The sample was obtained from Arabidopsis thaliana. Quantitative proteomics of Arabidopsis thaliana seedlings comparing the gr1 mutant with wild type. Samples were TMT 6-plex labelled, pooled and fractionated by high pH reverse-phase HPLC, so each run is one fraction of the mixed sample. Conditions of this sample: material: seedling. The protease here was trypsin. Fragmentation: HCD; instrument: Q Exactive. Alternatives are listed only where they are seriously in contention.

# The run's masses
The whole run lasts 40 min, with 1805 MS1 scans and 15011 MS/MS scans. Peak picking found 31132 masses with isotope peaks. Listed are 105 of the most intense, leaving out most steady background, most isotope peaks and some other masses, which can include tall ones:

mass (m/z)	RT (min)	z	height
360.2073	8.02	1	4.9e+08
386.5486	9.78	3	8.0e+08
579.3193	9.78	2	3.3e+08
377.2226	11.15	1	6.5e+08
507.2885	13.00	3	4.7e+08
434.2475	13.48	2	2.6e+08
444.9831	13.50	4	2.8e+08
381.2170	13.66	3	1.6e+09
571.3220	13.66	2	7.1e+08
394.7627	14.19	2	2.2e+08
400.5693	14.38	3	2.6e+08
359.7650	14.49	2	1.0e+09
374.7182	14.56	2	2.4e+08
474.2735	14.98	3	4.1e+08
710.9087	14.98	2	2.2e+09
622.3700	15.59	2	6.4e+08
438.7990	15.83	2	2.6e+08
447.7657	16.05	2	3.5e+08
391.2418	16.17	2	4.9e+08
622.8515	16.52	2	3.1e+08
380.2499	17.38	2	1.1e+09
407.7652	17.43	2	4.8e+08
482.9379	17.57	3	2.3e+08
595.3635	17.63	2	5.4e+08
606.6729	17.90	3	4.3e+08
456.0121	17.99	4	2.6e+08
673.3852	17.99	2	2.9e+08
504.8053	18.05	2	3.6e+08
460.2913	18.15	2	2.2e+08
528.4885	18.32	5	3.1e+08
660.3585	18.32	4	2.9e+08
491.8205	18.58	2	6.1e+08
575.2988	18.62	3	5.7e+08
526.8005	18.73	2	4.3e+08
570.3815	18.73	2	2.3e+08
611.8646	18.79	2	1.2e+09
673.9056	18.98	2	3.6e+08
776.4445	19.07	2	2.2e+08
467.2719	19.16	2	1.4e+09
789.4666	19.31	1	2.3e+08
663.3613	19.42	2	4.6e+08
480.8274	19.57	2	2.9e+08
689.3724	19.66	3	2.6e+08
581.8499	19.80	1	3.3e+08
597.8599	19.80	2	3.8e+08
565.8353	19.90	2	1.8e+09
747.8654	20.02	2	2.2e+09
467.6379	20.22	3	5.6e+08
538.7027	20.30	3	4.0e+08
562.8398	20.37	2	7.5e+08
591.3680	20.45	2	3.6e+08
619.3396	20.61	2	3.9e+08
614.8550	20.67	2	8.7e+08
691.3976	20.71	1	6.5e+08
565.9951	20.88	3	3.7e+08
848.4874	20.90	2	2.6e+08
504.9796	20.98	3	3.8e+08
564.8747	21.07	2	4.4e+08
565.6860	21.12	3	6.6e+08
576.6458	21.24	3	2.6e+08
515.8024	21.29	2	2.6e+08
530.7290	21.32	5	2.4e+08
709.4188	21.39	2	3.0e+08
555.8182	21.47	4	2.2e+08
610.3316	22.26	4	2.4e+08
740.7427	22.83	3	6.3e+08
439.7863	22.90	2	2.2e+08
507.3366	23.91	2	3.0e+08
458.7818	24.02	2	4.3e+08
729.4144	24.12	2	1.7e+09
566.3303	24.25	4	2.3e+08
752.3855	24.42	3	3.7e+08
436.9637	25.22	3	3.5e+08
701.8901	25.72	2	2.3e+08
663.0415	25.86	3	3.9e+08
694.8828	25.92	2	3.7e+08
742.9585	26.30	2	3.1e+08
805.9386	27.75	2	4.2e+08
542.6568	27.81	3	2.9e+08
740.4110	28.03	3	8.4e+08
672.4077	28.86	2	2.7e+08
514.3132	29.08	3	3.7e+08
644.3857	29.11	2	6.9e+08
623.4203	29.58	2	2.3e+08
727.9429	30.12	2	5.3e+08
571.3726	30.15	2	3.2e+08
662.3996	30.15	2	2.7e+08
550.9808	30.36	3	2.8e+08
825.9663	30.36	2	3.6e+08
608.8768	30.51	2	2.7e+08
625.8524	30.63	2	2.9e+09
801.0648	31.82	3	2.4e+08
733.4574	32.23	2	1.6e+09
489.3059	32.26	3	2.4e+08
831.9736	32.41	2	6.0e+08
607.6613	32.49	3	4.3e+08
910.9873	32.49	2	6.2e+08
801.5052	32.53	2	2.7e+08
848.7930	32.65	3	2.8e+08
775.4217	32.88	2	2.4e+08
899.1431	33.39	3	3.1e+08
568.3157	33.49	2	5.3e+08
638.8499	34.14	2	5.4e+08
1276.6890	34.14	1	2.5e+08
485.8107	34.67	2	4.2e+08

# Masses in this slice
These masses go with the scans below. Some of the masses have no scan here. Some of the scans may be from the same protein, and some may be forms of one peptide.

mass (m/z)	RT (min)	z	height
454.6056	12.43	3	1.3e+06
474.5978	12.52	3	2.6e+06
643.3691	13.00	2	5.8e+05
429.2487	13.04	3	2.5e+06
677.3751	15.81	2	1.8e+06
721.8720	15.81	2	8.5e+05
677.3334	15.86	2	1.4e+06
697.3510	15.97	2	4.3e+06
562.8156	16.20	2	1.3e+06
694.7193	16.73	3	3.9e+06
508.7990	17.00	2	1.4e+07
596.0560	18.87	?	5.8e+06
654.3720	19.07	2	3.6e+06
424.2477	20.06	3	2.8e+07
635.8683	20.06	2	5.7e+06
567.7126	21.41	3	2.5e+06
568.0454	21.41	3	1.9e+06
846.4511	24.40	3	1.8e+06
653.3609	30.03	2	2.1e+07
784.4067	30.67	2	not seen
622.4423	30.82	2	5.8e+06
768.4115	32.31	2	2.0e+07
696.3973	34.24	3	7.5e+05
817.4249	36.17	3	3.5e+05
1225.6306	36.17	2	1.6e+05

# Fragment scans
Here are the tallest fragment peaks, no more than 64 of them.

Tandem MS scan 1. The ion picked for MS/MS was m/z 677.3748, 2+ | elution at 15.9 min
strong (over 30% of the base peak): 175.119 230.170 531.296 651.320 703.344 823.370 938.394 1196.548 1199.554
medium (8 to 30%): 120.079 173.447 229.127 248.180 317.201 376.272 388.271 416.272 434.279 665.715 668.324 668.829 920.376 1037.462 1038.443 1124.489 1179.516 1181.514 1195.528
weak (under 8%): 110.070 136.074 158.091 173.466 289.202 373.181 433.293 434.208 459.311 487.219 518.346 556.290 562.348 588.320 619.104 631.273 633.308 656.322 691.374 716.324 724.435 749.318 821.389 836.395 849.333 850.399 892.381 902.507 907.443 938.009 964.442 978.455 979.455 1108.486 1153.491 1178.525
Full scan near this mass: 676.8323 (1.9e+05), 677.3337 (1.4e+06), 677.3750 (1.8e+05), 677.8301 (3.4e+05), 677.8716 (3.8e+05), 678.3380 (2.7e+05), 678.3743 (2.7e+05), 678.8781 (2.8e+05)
Ion assignments: y1 = 376.272, y3 = 518.346, b5 = 836.395, b6 = 907.443, b7 = 978.455, imm Y = 136.074, intact tag = 230.170
Candidate: (tmt)-NEAYEAAK(tmt) (prob. 0.85)
Source protein: SART-1 family protein DOT2 (DOT2, Q9LFE0)

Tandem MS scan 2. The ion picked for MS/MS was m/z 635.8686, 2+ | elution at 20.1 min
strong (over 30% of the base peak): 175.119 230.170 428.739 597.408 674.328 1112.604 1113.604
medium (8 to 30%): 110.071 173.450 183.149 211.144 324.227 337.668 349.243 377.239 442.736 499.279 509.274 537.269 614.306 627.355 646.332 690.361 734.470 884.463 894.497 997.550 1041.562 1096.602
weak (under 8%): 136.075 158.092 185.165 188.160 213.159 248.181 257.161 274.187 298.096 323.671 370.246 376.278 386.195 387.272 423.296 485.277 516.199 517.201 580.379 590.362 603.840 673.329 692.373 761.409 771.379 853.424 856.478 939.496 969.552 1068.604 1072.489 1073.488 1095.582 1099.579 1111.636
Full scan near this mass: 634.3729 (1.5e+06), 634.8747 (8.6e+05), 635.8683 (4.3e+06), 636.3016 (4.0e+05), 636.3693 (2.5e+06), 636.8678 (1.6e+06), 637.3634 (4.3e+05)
Ion assignments: y1 = 175.119, y2 = 274.187, y3 = 387.272, y5 = 597.408, y6 = 734.470, y7 = 894.497, b1 = 377.239, b2 = 537.269, b3 = 674.328, b4 = 771.379, b4++ = 386.195, b5 = 884.463, b5++ = 442.736, b6 = 997.550, b6++ = 499.279, y1-NH3 = 158.092, y2-NH3 = 257.161, y3-NH3 = 370.246, y5-NH3 = 580.379, a1 = 349.243, a2 = 509.274, a3 = 646.332, a6 = 969.552, precursor-NH3++ = 627.355, internal-PI-CO = 183.149, internal-LV-CO = 185.165, internal-PI = 211.144, internal-LV = 213.159, internal-C(cam)H = 298.096, internal-PIL = 324.227, internal-PILV = 423.296, imm H = 110.071, intact tag = 230.170
Candidate: (tmt)-FC(cam)HPILVR (prob. 0.99)
Source protein: L-ascorbate peroxidase T, chloroplastic (APXT, Q42593) (or a close relative)

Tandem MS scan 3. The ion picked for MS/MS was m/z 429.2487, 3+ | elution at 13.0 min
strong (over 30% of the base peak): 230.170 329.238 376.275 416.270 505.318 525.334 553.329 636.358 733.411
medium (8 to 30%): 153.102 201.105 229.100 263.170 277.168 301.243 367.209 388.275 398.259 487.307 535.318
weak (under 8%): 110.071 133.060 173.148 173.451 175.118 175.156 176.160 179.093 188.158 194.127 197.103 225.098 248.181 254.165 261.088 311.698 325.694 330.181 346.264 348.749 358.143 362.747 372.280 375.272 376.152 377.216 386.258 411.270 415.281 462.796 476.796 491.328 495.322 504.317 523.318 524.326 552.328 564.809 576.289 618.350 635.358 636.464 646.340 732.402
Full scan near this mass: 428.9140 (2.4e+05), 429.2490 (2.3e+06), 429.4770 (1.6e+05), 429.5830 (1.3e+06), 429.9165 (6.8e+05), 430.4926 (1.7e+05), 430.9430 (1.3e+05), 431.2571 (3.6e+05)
Ion assignments: y1 = 376.275, y2 = 505.318, y3 = 636.358, y4 = 733.411, y4++ = 367.209, b1 = 329.238, b2 = 416.270, b3 = 553.329, b3++ = 277.168, b4++ = 325.694, y2-H2O = 487.307, y3-H2O = 618.350, b2-H2O = 398.259, b3-H2O = 535.318, a1 = 301.243, a2 = 388.275, a3 = 525.334, internal-SH-CO = 197.103, internal-PM-CO = 201.105, internal-SH = 225.098, internal-PM = 229.100, internal-ME = 261.088, internal-PME = 358.143, imm H = 110.071, intact tag = 230.170
Candidate: (tmt)-VSHPMEK(tmt) (prob. 0.99)
Source protein: Sucrose transport protein SUC2 (SUC2, Q39231)

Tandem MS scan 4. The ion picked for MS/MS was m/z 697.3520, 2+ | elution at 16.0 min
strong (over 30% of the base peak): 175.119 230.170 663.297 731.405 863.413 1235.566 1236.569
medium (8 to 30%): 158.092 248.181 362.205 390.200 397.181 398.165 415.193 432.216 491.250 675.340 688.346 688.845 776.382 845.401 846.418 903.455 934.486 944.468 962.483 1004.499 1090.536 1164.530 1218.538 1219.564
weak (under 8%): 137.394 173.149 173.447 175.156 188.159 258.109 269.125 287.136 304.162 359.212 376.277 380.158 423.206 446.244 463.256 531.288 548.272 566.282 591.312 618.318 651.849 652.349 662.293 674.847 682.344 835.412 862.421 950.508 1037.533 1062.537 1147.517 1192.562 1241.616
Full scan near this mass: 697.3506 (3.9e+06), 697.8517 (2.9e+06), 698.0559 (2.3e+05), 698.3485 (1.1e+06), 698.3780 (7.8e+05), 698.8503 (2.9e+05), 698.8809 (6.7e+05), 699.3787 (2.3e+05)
Ion assignments: y1 = 175.119, y2 = 304.162, y3 = 432.216, y4 = 531.288, y5 = 618.318, y6 = 731.405, y8 = 903.455, y9 = 1004.499, b1 = 390.200, b2 = 491.250, b3 = 548.272, b4 = 663.297, b5 = 776.382, b6 = 863.413, b7 = 962.483, b8 = 1090.536, y1-NH3 = 158.092, y2-NH3 = 287.136, y3-NH3 = 415.193, b6-H2O = 845.401, b7-H2O = 944.468, a1 = 362.205, a2 = 463.256, a6 = 835.412, a7 = 934.486, a8 = 1062.537, precursor-H2O++ = 688.346, precursor-NH3++ = 688.845, internal-QE = 258.109, intact tag = 230.170
Candidate: (tmt)-C(cam)TGDLSVQER (prob. 0.99)
Source protein: Alkaline/neutral invertase E, chloroplastic (INVE, Q9FK88)

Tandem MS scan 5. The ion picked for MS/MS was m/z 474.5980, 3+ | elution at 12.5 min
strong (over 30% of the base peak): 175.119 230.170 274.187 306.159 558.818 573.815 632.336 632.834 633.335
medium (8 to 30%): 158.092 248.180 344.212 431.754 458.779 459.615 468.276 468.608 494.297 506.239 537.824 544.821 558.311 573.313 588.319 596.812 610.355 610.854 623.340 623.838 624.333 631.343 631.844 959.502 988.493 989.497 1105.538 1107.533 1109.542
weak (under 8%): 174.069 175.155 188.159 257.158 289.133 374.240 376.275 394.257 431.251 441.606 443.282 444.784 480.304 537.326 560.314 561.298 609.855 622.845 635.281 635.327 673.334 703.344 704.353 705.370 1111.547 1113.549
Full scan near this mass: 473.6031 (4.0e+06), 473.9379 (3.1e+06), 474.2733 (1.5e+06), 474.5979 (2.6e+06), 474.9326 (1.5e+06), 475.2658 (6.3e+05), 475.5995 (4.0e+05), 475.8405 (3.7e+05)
Ion assignments: y1 = 175.119, y2 = 306.159, y4 = 506.239, y5 = 635.281, y7++ = 561.298, b3++ = 394.257, b4++ = 458.779, b5++ = 494.297, b6++ = 558.818, b7++ = 624.333, y1-NH3 = 158.092, y2-NH3 = 289.133, intact tag = 230.170
Candidate: (tmt)-AK(tmt)EEAEMR (prob. 0.99)
Source protein: Inactive protein RESTRICTED TEV MOVEMENT 2 (RTM2, D5K211)

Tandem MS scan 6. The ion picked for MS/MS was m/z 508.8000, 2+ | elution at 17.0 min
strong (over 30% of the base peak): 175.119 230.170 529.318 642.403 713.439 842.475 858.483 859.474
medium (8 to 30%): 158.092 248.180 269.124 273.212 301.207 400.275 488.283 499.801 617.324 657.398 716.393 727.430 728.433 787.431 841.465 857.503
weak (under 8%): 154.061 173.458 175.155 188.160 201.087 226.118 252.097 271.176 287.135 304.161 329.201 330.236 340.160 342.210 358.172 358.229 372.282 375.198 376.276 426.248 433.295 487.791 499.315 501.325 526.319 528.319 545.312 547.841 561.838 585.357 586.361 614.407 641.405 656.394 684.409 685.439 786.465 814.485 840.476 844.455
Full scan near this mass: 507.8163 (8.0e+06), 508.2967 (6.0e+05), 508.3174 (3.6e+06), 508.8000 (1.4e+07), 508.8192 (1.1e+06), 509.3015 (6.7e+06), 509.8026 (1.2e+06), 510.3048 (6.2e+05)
Ion assignments: y1 = 175.119, y2 = 304.161, y3 = 375.198, y4 = 488.283, y5 = 617.324, y6 = 716.393, b1 = 301.207, b2 = 400.275, b3 = 529.318, b4 = 642.403, b5 = 713.439, b6 = 842.475, y1-NH3 = 158.092, y2-NH3 = 287.135, y3-NH3 = 358.172, a1 = 273.212, a2 = 372.282, a3 = 501.325, a4 = 614.407, a5 = 685.439, a6 = 814.485, internal-AE = 201.087, intact tag = 230.170
Candidate: (tmt)-AVELAER (prob. 0.95)
Source protein: Alkaline/neutral invertase E, chloroplastic (INVE, Q9FK88) (or a close relative)

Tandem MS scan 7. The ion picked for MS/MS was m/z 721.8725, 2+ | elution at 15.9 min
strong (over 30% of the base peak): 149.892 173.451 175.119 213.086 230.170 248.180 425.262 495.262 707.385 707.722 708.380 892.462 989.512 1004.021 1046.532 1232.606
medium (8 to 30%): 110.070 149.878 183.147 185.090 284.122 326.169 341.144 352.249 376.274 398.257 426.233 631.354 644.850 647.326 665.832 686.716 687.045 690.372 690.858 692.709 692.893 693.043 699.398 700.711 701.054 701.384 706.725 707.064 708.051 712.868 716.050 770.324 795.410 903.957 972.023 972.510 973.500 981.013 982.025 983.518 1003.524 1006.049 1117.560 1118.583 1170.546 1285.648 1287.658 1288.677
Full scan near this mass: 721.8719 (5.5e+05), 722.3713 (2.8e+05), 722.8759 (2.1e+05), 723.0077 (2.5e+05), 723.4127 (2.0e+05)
Ion assignments: y1 = 175.119, y3 = 425.262, y6 = 708.380, y7 = 795.410, y8 = 892.462, y9 = 989.512, y9++ = 495.262, y10 = 1046.532, y11 = 1117.560, y12 = 1232.606, b3 = 326.169, y6-H2O = 690.372, a2 = 183.147, precursor-H2O++ = 712.868, internal-PDA = 284.122, internal-PDAG = 341.144, imm H = 110.070
Candidate: LPDAGPPSPADHLR (prob. 0.99)
Source protein: L-ascorbate peroxidase T, chloroplastic (APXT, Q42593)

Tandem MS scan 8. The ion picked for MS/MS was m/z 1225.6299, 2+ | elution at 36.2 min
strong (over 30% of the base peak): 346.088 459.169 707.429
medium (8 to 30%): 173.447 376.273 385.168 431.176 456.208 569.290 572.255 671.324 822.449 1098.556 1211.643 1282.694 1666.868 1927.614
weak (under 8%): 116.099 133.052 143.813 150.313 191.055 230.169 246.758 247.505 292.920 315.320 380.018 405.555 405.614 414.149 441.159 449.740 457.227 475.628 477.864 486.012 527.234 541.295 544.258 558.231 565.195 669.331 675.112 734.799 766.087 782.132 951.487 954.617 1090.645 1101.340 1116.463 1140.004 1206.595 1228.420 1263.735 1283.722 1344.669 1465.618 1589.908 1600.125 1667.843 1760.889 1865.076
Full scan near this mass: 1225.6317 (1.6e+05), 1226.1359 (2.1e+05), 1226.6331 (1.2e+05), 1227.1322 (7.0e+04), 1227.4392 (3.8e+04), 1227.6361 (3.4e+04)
Ion assignments: y1 = 376.273, y4 = 707.429, y5 = 822.449, y6 = 951.487, y7 = 1098.556, y8 = 1211.643, y9 = 1282.694, y13 = 1666.868, b3 = 346.088, b4 = 459.169, b5 = 572.255, b6 = 671.324, b4-H2O = 441.159, a4 = 431.176, a5 = 544.258, internal-PTDA = 385.168, internal-PTDAA = 456.208, internal-DDLL = 457.227, internal-PTDAAL = 569.290, intact tag = 230.169
Candidate: DDDLLVLPTDAALFEDPSFK(tmt) (prob. 0.99)
Source protein: L-ascorbate peroxidase T, chloroplastic (APXT, Q42593)

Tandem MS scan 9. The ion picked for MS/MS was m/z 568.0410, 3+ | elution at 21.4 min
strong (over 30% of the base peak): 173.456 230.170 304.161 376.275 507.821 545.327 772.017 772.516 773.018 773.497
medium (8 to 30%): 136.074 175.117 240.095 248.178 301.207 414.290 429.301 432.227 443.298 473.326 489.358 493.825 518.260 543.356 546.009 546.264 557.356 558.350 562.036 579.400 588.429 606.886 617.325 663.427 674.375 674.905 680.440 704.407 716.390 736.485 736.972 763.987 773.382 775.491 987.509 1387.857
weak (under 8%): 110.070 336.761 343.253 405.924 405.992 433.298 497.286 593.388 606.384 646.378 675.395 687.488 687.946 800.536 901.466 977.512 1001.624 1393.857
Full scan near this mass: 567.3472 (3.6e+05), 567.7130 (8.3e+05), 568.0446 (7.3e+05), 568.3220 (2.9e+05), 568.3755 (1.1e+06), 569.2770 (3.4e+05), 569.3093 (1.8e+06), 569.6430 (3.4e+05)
Ion assignments: y1 = 376.275, y2 = 489.358, y3 = 588.429, y4 = 687.488, y7 = 1001.624, b1 = 343.253, b4++ = 443.298, b5++ = 507.821, b6++ = 557.356, b7++ = 606.886, b8++ = 663.427, precursor-NH3+++ = 562.036, intact tag = 230.170
Candidate: (tmt)-LK(tmt)GQEVVLK(tmt) at M+1 (prob. 0.90)
Source protein: Protein ACTIVITY OF BC1 COMPLEX KINASE 8, chloroplastic (ABC1K8, Q93Y08)

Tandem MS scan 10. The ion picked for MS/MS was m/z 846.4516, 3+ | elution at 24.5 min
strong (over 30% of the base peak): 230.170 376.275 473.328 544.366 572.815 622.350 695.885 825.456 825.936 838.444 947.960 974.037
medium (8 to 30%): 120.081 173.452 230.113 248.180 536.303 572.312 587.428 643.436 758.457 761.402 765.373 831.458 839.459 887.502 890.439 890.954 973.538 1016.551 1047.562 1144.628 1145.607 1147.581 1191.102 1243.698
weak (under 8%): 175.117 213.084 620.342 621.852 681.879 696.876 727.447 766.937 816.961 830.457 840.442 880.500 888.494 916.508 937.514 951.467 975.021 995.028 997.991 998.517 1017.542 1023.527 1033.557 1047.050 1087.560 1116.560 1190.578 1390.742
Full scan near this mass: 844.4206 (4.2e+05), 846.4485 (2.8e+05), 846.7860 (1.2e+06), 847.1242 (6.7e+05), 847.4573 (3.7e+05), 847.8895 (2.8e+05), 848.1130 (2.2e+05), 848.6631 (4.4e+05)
Ion assignments: y1 = 376.275, y2 = 473.328, y3 = 544.366, y4 = 643.436, y5 = 758.457, y6 = 887.502, y7 = 1016.551, y8 = 1147.581, b1 = 587.428, b6 = 1144.628, b6++ = 572.815, b7 = 1243.698, b7++ = 622.350, b8 = 1390.742, b8++ = 695.885, b9++ = 761.402, b10++ = 825.936, b11++ = 890.439, b12++ = 947.960, y7-H2O = 998.517, precursor-H2O+++ = 840.442, imm F = 120.081, intact tag = 230.170
Candidate: (tmt)-K(tmt)PESEDVFMEEDVAPK(tmt) (prob. 0.99)
Source protein: SART-1 family protein DOT2 (DOT2, Q9LFE0)

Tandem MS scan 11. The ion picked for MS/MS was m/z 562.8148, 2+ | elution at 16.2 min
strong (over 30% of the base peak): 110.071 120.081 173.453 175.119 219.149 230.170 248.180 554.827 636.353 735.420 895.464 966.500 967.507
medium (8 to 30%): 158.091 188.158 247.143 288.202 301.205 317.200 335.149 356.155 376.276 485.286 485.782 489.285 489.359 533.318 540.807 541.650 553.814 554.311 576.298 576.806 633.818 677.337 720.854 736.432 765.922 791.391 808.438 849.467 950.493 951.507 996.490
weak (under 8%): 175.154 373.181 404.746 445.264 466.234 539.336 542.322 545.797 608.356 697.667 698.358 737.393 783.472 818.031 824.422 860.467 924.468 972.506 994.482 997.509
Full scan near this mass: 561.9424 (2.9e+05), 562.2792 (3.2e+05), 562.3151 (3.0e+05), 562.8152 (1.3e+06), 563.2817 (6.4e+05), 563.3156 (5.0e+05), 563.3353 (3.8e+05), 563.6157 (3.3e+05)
Ion assignments: y1 = 175.119, y6 = 737.393, y7 = 808.438, b1 = 317.200, b3 = 489.285, b4 = 636.353, b5 = 735.420, b6 = 849.467, y1-NH3 = 158.091, y3-NH3 = 373.181, y7-NH3 = 791.391, a4 = 608.356, precursor-H2O++ = 553.814, precursor-NH3++ = 554.311, imm F = 120.081, intact tag = 230.170
Candidate: (tmt)-SATFVNTR (prob. 0.98)
Source protein: Peptidyl-tRNA hydrolase, chloroplastic (At1g18440, Q8GW64)

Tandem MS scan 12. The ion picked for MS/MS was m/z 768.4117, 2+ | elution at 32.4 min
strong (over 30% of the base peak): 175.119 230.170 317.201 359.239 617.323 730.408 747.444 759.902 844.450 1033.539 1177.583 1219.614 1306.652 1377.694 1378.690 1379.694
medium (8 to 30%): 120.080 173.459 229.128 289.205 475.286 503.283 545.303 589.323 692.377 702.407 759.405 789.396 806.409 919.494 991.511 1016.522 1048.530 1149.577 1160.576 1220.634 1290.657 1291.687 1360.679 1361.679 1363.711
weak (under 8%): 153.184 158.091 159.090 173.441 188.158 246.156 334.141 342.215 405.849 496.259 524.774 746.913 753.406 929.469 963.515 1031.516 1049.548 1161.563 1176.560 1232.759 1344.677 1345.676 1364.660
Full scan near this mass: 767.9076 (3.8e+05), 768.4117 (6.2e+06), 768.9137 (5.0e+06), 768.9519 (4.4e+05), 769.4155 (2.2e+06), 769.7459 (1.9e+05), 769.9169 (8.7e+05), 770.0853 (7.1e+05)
Ion assignments: y1 = 175.119, y2 = 246.156, y3 = 359.239, y5 = 545.303, y6 = 692.377, y7 = 806.409, y8 = 919.494, y9 = 1033.539, y10 = 1219.614, b1 = 317.201, b2 = 503.283, b3 = 617.323, b4 = 730.408, b5 = 844.450, b6 = 991.511, b7 = 1048.530, b8 = 1177.583, b9 = 1290.657, y1-NH3 = 158.091, y2-NH3 = 229.128, y3-NH3 = 342.215, y7-NH3 = 789.396, y9-NH3 = 1016.522, b7-NH3 = 1031.516, b10-NH3 = 1344.677, a1 = 289.205, a2 = 475.286, a3 = 589.323, a4 = 702.407, precursor-H2O++ = 759.405, precursor-NH3++ = 759.902, internal-FGE = 334.141, imm F = 120.080, imm W = 159.090, intact tag = 230.170, b10-NH3 13C = 1345.676
Candidate: (tmt)-SWNLNFGELAR (prob. 0.99)
Source protein: 6-phosphogluconate dehydrogenase, decarboxylating 1, chloroplastic (PGD1, Q9SH69)

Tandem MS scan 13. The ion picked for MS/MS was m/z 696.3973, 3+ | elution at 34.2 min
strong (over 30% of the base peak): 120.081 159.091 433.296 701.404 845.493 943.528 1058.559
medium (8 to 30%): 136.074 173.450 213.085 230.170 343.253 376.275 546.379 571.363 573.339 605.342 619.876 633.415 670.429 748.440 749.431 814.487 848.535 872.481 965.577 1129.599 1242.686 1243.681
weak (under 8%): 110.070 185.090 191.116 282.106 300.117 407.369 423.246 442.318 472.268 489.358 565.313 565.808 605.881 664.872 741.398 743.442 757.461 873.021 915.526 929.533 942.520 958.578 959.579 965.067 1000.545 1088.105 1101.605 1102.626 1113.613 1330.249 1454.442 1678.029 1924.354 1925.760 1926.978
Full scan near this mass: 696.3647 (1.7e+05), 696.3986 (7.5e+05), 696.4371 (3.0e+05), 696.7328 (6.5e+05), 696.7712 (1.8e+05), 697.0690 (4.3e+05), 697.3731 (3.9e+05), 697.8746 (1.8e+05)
Ion assignments: y1 = 376.275, y2 = 433.296, y3 = 546.379, y4 = 633.415, y5 = 748.440, y6 = 845.493, y6++ = 423.246, y7 = 958.578, b1 = 343.253, b3 = 573.339, b4 = 701.404, b5 = 814.487, b6 = 943.528, b7 = 1129.599, b8 = 1242.686, a7 = 1101.605, internal-PD-CO = 185.090, internal-PD = 213.085, internal-PDS-H2O = 282.106, internal-PDS = 300.117, imm W = 159.091, intact tag = 230.170, y7 13C = 959.579, b8 13C = 1243.681
Candidate: (tmt)-LTEQLEWLPDSLGK(tmt) (prob. 0.99)
Source protein: Plant intracellular Ras-group-related LRR protein 4 (PIRL4, Q9SVW8)

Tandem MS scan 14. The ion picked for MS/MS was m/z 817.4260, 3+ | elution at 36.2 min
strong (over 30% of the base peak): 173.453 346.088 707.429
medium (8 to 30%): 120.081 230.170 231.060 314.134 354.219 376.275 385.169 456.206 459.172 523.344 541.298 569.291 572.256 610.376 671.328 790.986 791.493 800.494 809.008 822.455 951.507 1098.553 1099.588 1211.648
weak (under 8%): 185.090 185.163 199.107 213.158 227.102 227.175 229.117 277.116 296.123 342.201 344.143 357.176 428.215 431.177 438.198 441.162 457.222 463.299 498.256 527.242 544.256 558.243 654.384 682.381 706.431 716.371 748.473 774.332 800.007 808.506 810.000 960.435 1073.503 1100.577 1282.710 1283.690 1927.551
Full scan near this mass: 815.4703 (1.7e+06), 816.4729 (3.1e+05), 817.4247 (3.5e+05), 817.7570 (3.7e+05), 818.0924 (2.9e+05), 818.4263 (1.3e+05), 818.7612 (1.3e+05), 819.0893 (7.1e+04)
Same neutral mass as scan 8, at another charge and at about the same time. Shared peaks include scan 8's b5, b6, y1, y4, y5, y6, y7 and y8.
Ion assignments: y1 = 376.275, y2 = 523.344, y3 = 610.376, y4 = 707.429, y4++ = 354.219, y5 = 822.455, y6 = 951.507, y7 = 1098.553, y8 = 1211.648, b2 = 231.060, b3 = 346.088, b4 = 459.172, b5 = 572.256, b6 = 671.328, b4-H2O = 441.162, a4 = 431.177, internal-PS = 185.090, internal-LV-CO = 185.163, internal-PT = 199.107, internal-LV = 213.158, internal-LL = 227.175, internal-DL = 229.117, internal-FE = 277.116, internal-PTD-H2O = 296.123, internal-PTD = 314.134, internal-DLL = 342.201, internal-DDL = 344.143, internal-PTDA = 385.169, internal-PTDAA = 456.206, internal-PTDAAL = 569.291, imm F = 120.081, intact tag = 230.170
Candidate: DDDLLVLPTDAALFEDPSFK(tmt) (prob. 0.99)
Source protein: L-ascorbate peroxidase T, chloroplastic (APXT, Q42593)

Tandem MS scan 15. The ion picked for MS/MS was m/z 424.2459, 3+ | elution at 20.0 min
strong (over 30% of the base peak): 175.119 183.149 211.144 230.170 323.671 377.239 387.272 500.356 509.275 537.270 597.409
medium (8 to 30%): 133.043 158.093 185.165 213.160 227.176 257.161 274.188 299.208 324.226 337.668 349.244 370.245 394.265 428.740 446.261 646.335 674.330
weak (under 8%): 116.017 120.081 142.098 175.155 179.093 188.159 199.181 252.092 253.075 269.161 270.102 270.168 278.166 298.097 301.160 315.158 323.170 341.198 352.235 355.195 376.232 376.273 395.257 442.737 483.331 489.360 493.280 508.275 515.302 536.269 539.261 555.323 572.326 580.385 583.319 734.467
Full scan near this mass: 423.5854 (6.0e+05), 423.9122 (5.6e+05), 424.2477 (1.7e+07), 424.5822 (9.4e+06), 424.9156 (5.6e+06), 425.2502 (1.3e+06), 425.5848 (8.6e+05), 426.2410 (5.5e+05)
Same neutral mass as scan 2, in a different charge state and at about the same time. Shared peaks include scan 2's b2, b3, b5++, y1, y2, y3, y5 and y6.
Ion assignments: y1 = 175.119, y2 = 274.188, y3 = 387.272, y4 = 500.356, y5 = 597.409, y5++ = 299.208, y6 = 734.467, b1 = 377.239, b2 = 537.270, b3 = 674.330, b3++ = 337.668, b5++ = 442.737, y1-NH3 = 158.093, y2-NH3 = 257.161, y3-NH3 = 370.245, y4-NH3 = 483.331, y5-NH3 = 580.385, a1 = 349.244, a2 = 509.275, a3 = 646.335, internal-PI-CO = 183.149, internal-LV-CO = 185.165, internal-IL-CO = 199.181, internal-PI = 211.144, internal-LV = 213.160, internal-IL = 227.176, internal-C(cam)H-CO = 270.102, internal-C(cam)H = 298.097, internal-PIL = 324.226, imm F = 120.081, imm C(cam) = 133.043, intact tag = 230.170
Candidate: (tmt)-FC(cam)HPILVR (prob. 0.99)
Source protein: L-ascorbate peroxidase T, chloroplastic (APXT, Q42593) (or a close relative)

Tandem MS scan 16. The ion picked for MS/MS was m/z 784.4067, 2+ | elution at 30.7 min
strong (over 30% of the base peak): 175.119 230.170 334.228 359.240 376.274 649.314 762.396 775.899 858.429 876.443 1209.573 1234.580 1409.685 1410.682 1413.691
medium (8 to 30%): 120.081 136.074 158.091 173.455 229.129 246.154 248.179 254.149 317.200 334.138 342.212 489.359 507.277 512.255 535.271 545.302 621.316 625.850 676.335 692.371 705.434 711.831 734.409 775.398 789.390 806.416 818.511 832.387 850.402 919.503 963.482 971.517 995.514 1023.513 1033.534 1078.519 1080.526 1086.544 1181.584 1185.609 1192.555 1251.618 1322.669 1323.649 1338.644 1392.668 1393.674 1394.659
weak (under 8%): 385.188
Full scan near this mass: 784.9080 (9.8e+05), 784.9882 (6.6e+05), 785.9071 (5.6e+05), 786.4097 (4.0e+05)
Compared with scan 12, this peptide measures about 31.99 Da heavier. Recurring here: scan 12's y1, y2, y3, y5, y6, y7, y8 and y9. Shifted by that mass: that scan's b2 to 535.271, b3 to 649.314, b4 to 762.396, b5 to 876.443, b6 to 1023.513.
Ion assignments: y1 = 175.119, y2 = 246.154, y3 = 359.240, y5 = 545.302, y6 = 692.371, y7 = 806.416, y8 = 919.503, y9 = 1033.534, y10 = 1251.618, b1 = 317.200, b2 = 535.271, b3 = 649.314, b4 = 762.396, b5 = 876.443, b6 = 1023.513, b7 = 1080.526, b8 = 1209.573, b9 = 1322.669, b10 = 1393.674, y1-NH3 = 158.091, y2-NH3 = 229.129, y3-NH3 = 342.212, y7-NH3 = 789.390, y10-NH3 = 1234.580, b5-H2O = 858.429, b8-NH3 = 1192.555, a2 = 507.277, a3 = 621.316, a6 = 995.514, a8 = 1181.584, precursor-H2O++ = 775.398, precursor-NH3++ = 775.899, internal-FGE = 334.138, imm F = 120.081, intact tag = 230.170
Candidate: (tmt)-SW(diox)NLNFGELAR (prob. 0.90)
Source protein: 6-phosphogluconate dehydrogenase, decarboxylating 1, chloroplastic (PGD1, Q9SH69)

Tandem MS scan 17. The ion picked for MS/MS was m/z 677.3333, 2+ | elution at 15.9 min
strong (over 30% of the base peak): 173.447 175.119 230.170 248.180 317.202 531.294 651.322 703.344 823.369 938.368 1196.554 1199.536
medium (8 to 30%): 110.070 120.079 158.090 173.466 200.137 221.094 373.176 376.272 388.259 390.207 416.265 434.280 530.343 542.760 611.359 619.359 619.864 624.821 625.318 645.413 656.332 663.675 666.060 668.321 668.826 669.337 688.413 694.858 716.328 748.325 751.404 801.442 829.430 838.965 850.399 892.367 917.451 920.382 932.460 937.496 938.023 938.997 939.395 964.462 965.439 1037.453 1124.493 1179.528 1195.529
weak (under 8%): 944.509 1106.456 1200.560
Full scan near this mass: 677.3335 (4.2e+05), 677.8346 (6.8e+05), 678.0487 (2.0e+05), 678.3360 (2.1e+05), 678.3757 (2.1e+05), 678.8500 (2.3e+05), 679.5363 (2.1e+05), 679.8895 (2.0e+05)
Ion assignments: y1 = 175.119, y4 = 390.207, y6 = 651.322, y8 = 823.369, y10 = 1037.453, b1 = 317.202, b2 = 416.265, b3 = 531.294, b5 = 703.344, b6 = 850.399, b7 = 964.462, b10 = 1179.528, y1-NH3 = 158.090, y4-NH3 = 373.176, y7-H2O = 748.325, y9-H2O = 920.382, precursor-H2O++ = 668.321, precursor-NH3++ = 668.826, imm F = 120.079, intact tag = 230.170
Candidate: (tmt)-SVN(deam)GDFNGSAR (prob. 0.99)
Source protein: Protein ACTIVITY OF BC1 COMPLEX KINASE 8, chloroplastic (ABC1K8, Q93Y08)

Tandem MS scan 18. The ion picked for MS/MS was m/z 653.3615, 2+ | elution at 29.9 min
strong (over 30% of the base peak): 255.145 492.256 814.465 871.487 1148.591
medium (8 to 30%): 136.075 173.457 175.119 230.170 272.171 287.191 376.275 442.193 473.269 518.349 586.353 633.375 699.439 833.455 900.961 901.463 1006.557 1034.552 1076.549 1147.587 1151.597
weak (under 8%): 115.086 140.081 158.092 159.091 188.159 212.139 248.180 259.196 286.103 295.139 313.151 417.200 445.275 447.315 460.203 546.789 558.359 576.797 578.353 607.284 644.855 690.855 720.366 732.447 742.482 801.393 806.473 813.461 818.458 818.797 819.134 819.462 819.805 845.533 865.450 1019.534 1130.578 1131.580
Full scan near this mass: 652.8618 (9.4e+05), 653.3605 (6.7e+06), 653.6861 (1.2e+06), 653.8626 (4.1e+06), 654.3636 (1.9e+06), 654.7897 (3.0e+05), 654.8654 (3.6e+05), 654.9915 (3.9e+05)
Ion assignments: y1 = 175.119, y2 = 272.171, y4 = 492.256, y5 = 607.284, y6 = 720.366, y7 = 833.455, y8 = 1019.534, b1 = 287.191, b2 = 473.269, b3 = 586.353, b4 = 699.439, b5 = 814.465, b6 = 871.487, b7 = 1034.552, y1-NH3 = 158.092, y2-NH3 = 255.145, y5-H2O++ = 295.139, a1 = 259.196, a2 = 445.275, a3 = 558.359, a7 = 1006.557, imm Y = 136.075, imm W = 159.091, intact tag = 230.170
Candidate: (tmt)-GWLLDGYPR (prob. 0.99)
Source protein: Adenylate kinase 2, chloroplastic (At5g47840, Q9FIJ7)

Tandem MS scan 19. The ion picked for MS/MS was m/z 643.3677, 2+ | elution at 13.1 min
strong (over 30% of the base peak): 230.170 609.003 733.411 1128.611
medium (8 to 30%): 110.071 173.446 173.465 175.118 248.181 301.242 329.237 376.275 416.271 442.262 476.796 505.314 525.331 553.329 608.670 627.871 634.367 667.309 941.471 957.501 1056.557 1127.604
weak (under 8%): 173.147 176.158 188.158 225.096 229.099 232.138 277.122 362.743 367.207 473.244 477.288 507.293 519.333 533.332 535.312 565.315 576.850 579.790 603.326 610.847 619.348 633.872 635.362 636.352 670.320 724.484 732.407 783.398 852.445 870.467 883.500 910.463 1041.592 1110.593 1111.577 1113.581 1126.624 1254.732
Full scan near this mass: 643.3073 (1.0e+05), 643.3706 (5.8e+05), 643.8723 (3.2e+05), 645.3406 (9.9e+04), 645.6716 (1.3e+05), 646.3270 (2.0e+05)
Same neutral mass as scan 3, in a different charge state and at about the same time. Recurring here: that scan's b1, b2, b3, y1, y2, y3, y4 and y4++.
Ion assignments: y1 = 376.275, y2 = 505.314, y3 = 636.352, y4 = 733.411, y4++ = 367.207, y5 = 870.467, y6 = 957.501, b1 = 329.237, b2 = 416.271, b3 = 553.329, b6 = 910.463, b3-H2O = 535.312, a1 = 301.242, a3 = 525.331, precursor-H2O++ = 634.367, imm H = 110.071, intact tag = 230.170
Candidate: (tmt)-VSHPMEK(tmt) (prob. 0.99)
Source protein: Sucrose transport protein SUC2 (SUC2, Q39231)

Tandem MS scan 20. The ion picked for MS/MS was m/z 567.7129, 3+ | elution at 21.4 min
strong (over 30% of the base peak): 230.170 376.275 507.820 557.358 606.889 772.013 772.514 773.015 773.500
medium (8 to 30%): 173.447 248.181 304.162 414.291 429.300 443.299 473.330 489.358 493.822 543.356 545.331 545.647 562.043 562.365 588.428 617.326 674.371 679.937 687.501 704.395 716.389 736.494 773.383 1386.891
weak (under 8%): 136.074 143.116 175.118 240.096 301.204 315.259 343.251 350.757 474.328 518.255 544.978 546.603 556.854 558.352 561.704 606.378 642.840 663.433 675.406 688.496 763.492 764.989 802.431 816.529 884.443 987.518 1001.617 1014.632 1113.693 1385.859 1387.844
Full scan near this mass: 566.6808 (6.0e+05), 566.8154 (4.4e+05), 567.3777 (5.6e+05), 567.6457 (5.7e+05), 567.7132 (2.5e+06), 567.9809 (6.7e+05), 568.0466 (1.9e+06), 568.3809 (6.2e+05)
Ion assignments: y1 = 376.275, y2 = 489.358, y3 = 588.428, y4 = 687.501, y5 = 816.529, y7 = 1001.617, y8++ = 679.937, b1 = 343.251, b2++ = 350.757, b4++ = 443.299, b5 = 1014.632, b5++ = 507.820, b6 = 1113.693, b6++ = 557.358, b7++ = 606.889, b8++ = 663.433, a1 = 315.259, precursor-H2O+++ = 561.704, precursor-NH3+++ = 562.043, intact tag = 230.170
Candidate: (tmt)-LK(tmt)GQEVVLK(tmt) (prob. 0.99)
Source protein: Protein ACTIVITY OF BC1 COMPLEX KINASE 8, chloroplastic (ABC1K8, Q93Y08)

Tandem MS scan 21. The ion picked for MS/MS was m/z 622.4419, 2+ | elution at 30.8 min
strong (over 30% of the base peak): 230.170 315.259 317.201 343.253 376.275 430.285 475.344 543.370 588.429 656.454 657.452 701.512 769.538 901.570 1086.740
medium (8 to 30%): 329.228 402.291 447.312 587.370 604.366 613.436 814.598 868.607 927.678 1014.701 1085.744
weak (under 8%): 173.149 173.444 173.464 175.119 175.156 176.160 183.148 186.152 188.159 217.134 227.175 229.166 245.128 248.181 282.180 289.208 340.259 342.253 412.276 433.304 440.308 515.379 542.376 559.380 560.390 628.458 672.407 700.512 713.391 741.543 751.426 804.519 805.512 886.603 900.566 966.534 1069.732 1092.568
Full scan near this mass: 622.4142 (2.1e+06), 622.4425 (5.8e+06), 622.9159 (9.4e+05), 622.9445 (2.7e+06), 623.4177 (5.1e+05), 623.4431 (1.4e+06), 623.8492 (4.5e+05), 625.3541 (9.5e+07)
Ion assignments: y1 = 376.275, y2 = 475.344, y3 = 588.429, y4 = 701.512, y5 = 814.598, y6 = 927.678, b1 = 317.201, b2 = 430.285, b3 = 543.370, b4 = 656.454, b5 = 769.538, b6 = 868.607, b2-H2O = 412.276, a1 = 289.208, a2 = 402.291, a3 = 515.379, a4 = 628.458, a5 = 741.543, precursor-H2O++ = 613.436, internal-LI = 227.175, internal-LII = 340.259, intact tag = 230.170
Candidate: (tmt)-SLIILVK(tmt) (prob. 0.99)
Source protein: 6-phosphogluconate dehydrogenase, decarboxylating 1, chloroplastic (PGD1, Q9SH69)

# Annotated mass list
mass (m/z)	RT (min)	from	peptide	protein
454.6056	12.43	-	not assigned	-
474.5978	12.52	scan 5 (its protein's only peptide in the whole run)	(tmt)-AK(tmt)EEAEMR	RTM2 (rests on one peptide)
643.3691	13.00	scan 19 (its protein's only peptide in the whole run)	(tmt)-VSHPMEK(tmt)	SUC2 (rests on one peptide)
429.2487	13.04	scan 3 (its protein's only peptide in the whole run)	(tmt)-VSHPMEK(tmt)	SUC2 (rests on one peptide)
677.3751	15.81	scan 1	(tmt)-NEAYEAAK(tmt)	DOT2
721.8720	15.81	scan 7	LPDAGPPSPADHLR	APXT
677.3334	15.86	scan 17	(tmt)-SVN(deam)GDFNGSAR	ABC1K8
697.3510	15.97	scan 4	(tmt)-C(cam)TGDLSVQER	INVE
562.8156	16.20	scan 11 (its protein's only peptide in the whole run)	(tmt)-SATFVNTR	At1g18440 (rests on one peptide)
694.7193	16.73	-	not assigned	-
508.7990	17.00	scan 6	(tmt)-AVELAER	INVE (or a close relative)
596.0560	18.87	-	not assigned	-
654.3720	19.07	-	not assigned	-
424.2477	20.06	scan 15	(tmt)-FC(cam)HPILVR	APXT (or a close relative)
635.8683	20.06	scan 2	(tmt)-FC(cam)HPILVR	APXT (or a close relative)
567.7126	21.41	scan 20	(tmt)-LK(tmt)GQEVVLK(tmt)	ABC1K8
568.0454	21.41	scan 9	(tmt)-LK(tmt)GQEVVLK(tmt) at M+1	ABC1K8
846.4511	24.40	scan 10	(tmt)-K(tmt)PESEDVFMEEDVAPK(tmt)	DOT2
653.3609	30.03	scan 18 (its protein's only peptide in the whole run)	(tmt)-GWLLDGYPR	At5g47840 (rests on one peptide)
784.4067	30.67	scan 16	(tmt)-SW(diox)NLNFGELAR	PGD1
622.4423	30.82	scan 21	(tmt)-SLIILVK(tmt)	PGD1
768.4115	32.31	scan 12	(tmt)-SWNLNFGELAR	PGD1
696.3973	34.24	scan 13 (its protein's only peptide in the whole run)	(tmt)-LTEQLEWLPDSLGK(tmt)	PIRL4 (rests on one peptide)
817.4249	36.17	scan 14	DDDLLVLPTDAALFEDPSFK(tmt)	APXT
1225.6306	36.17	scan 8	DDDLLVLPTDAALFEDPSFK(tmt)	APXT

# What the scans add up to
- Scans 1 and 10: 2 peptides of SART-1 family protein DOT2 (DOT2, Q9LFE0). These scans cover residues 299-306 and 564-579 of its 820 residues.
- Scans 2, 7, 8, 14 and 15: 3 peptides of L-ascorbate peroxidase T, chloroplastic (APXT, Q42593). These scans cover residues 101-108, 208-221 and 293-312 of its 426 residues. 1 of the peptides could also come from a close relative.
- Scans 4 and 6: 2 peptides of Alkaline/neutral invertase E, chloroplastic (INVE, Q9FK88). These scans cover residues 271-280 and 526-532 of its 617 residues. 1 of the peptides could also come from a close relative.
- Scans 9, 17 and 20: 2 peptides of Protein ACTIVITY OF BC1 COMPLEX KINASE 8, chloroplastic (ABC1K8, Q93Y08). These scans cover residues 93-103 and 307-315 of its 761 residues.
- Scans 12, 16 and 21: 2 peptides of 6-phosphogluconate dehydrogenase, decarboxylating 1, chloroplastic (PGD1, Q9SH69). These scans cover residues 75-81 and 361-371 of its 487 residues.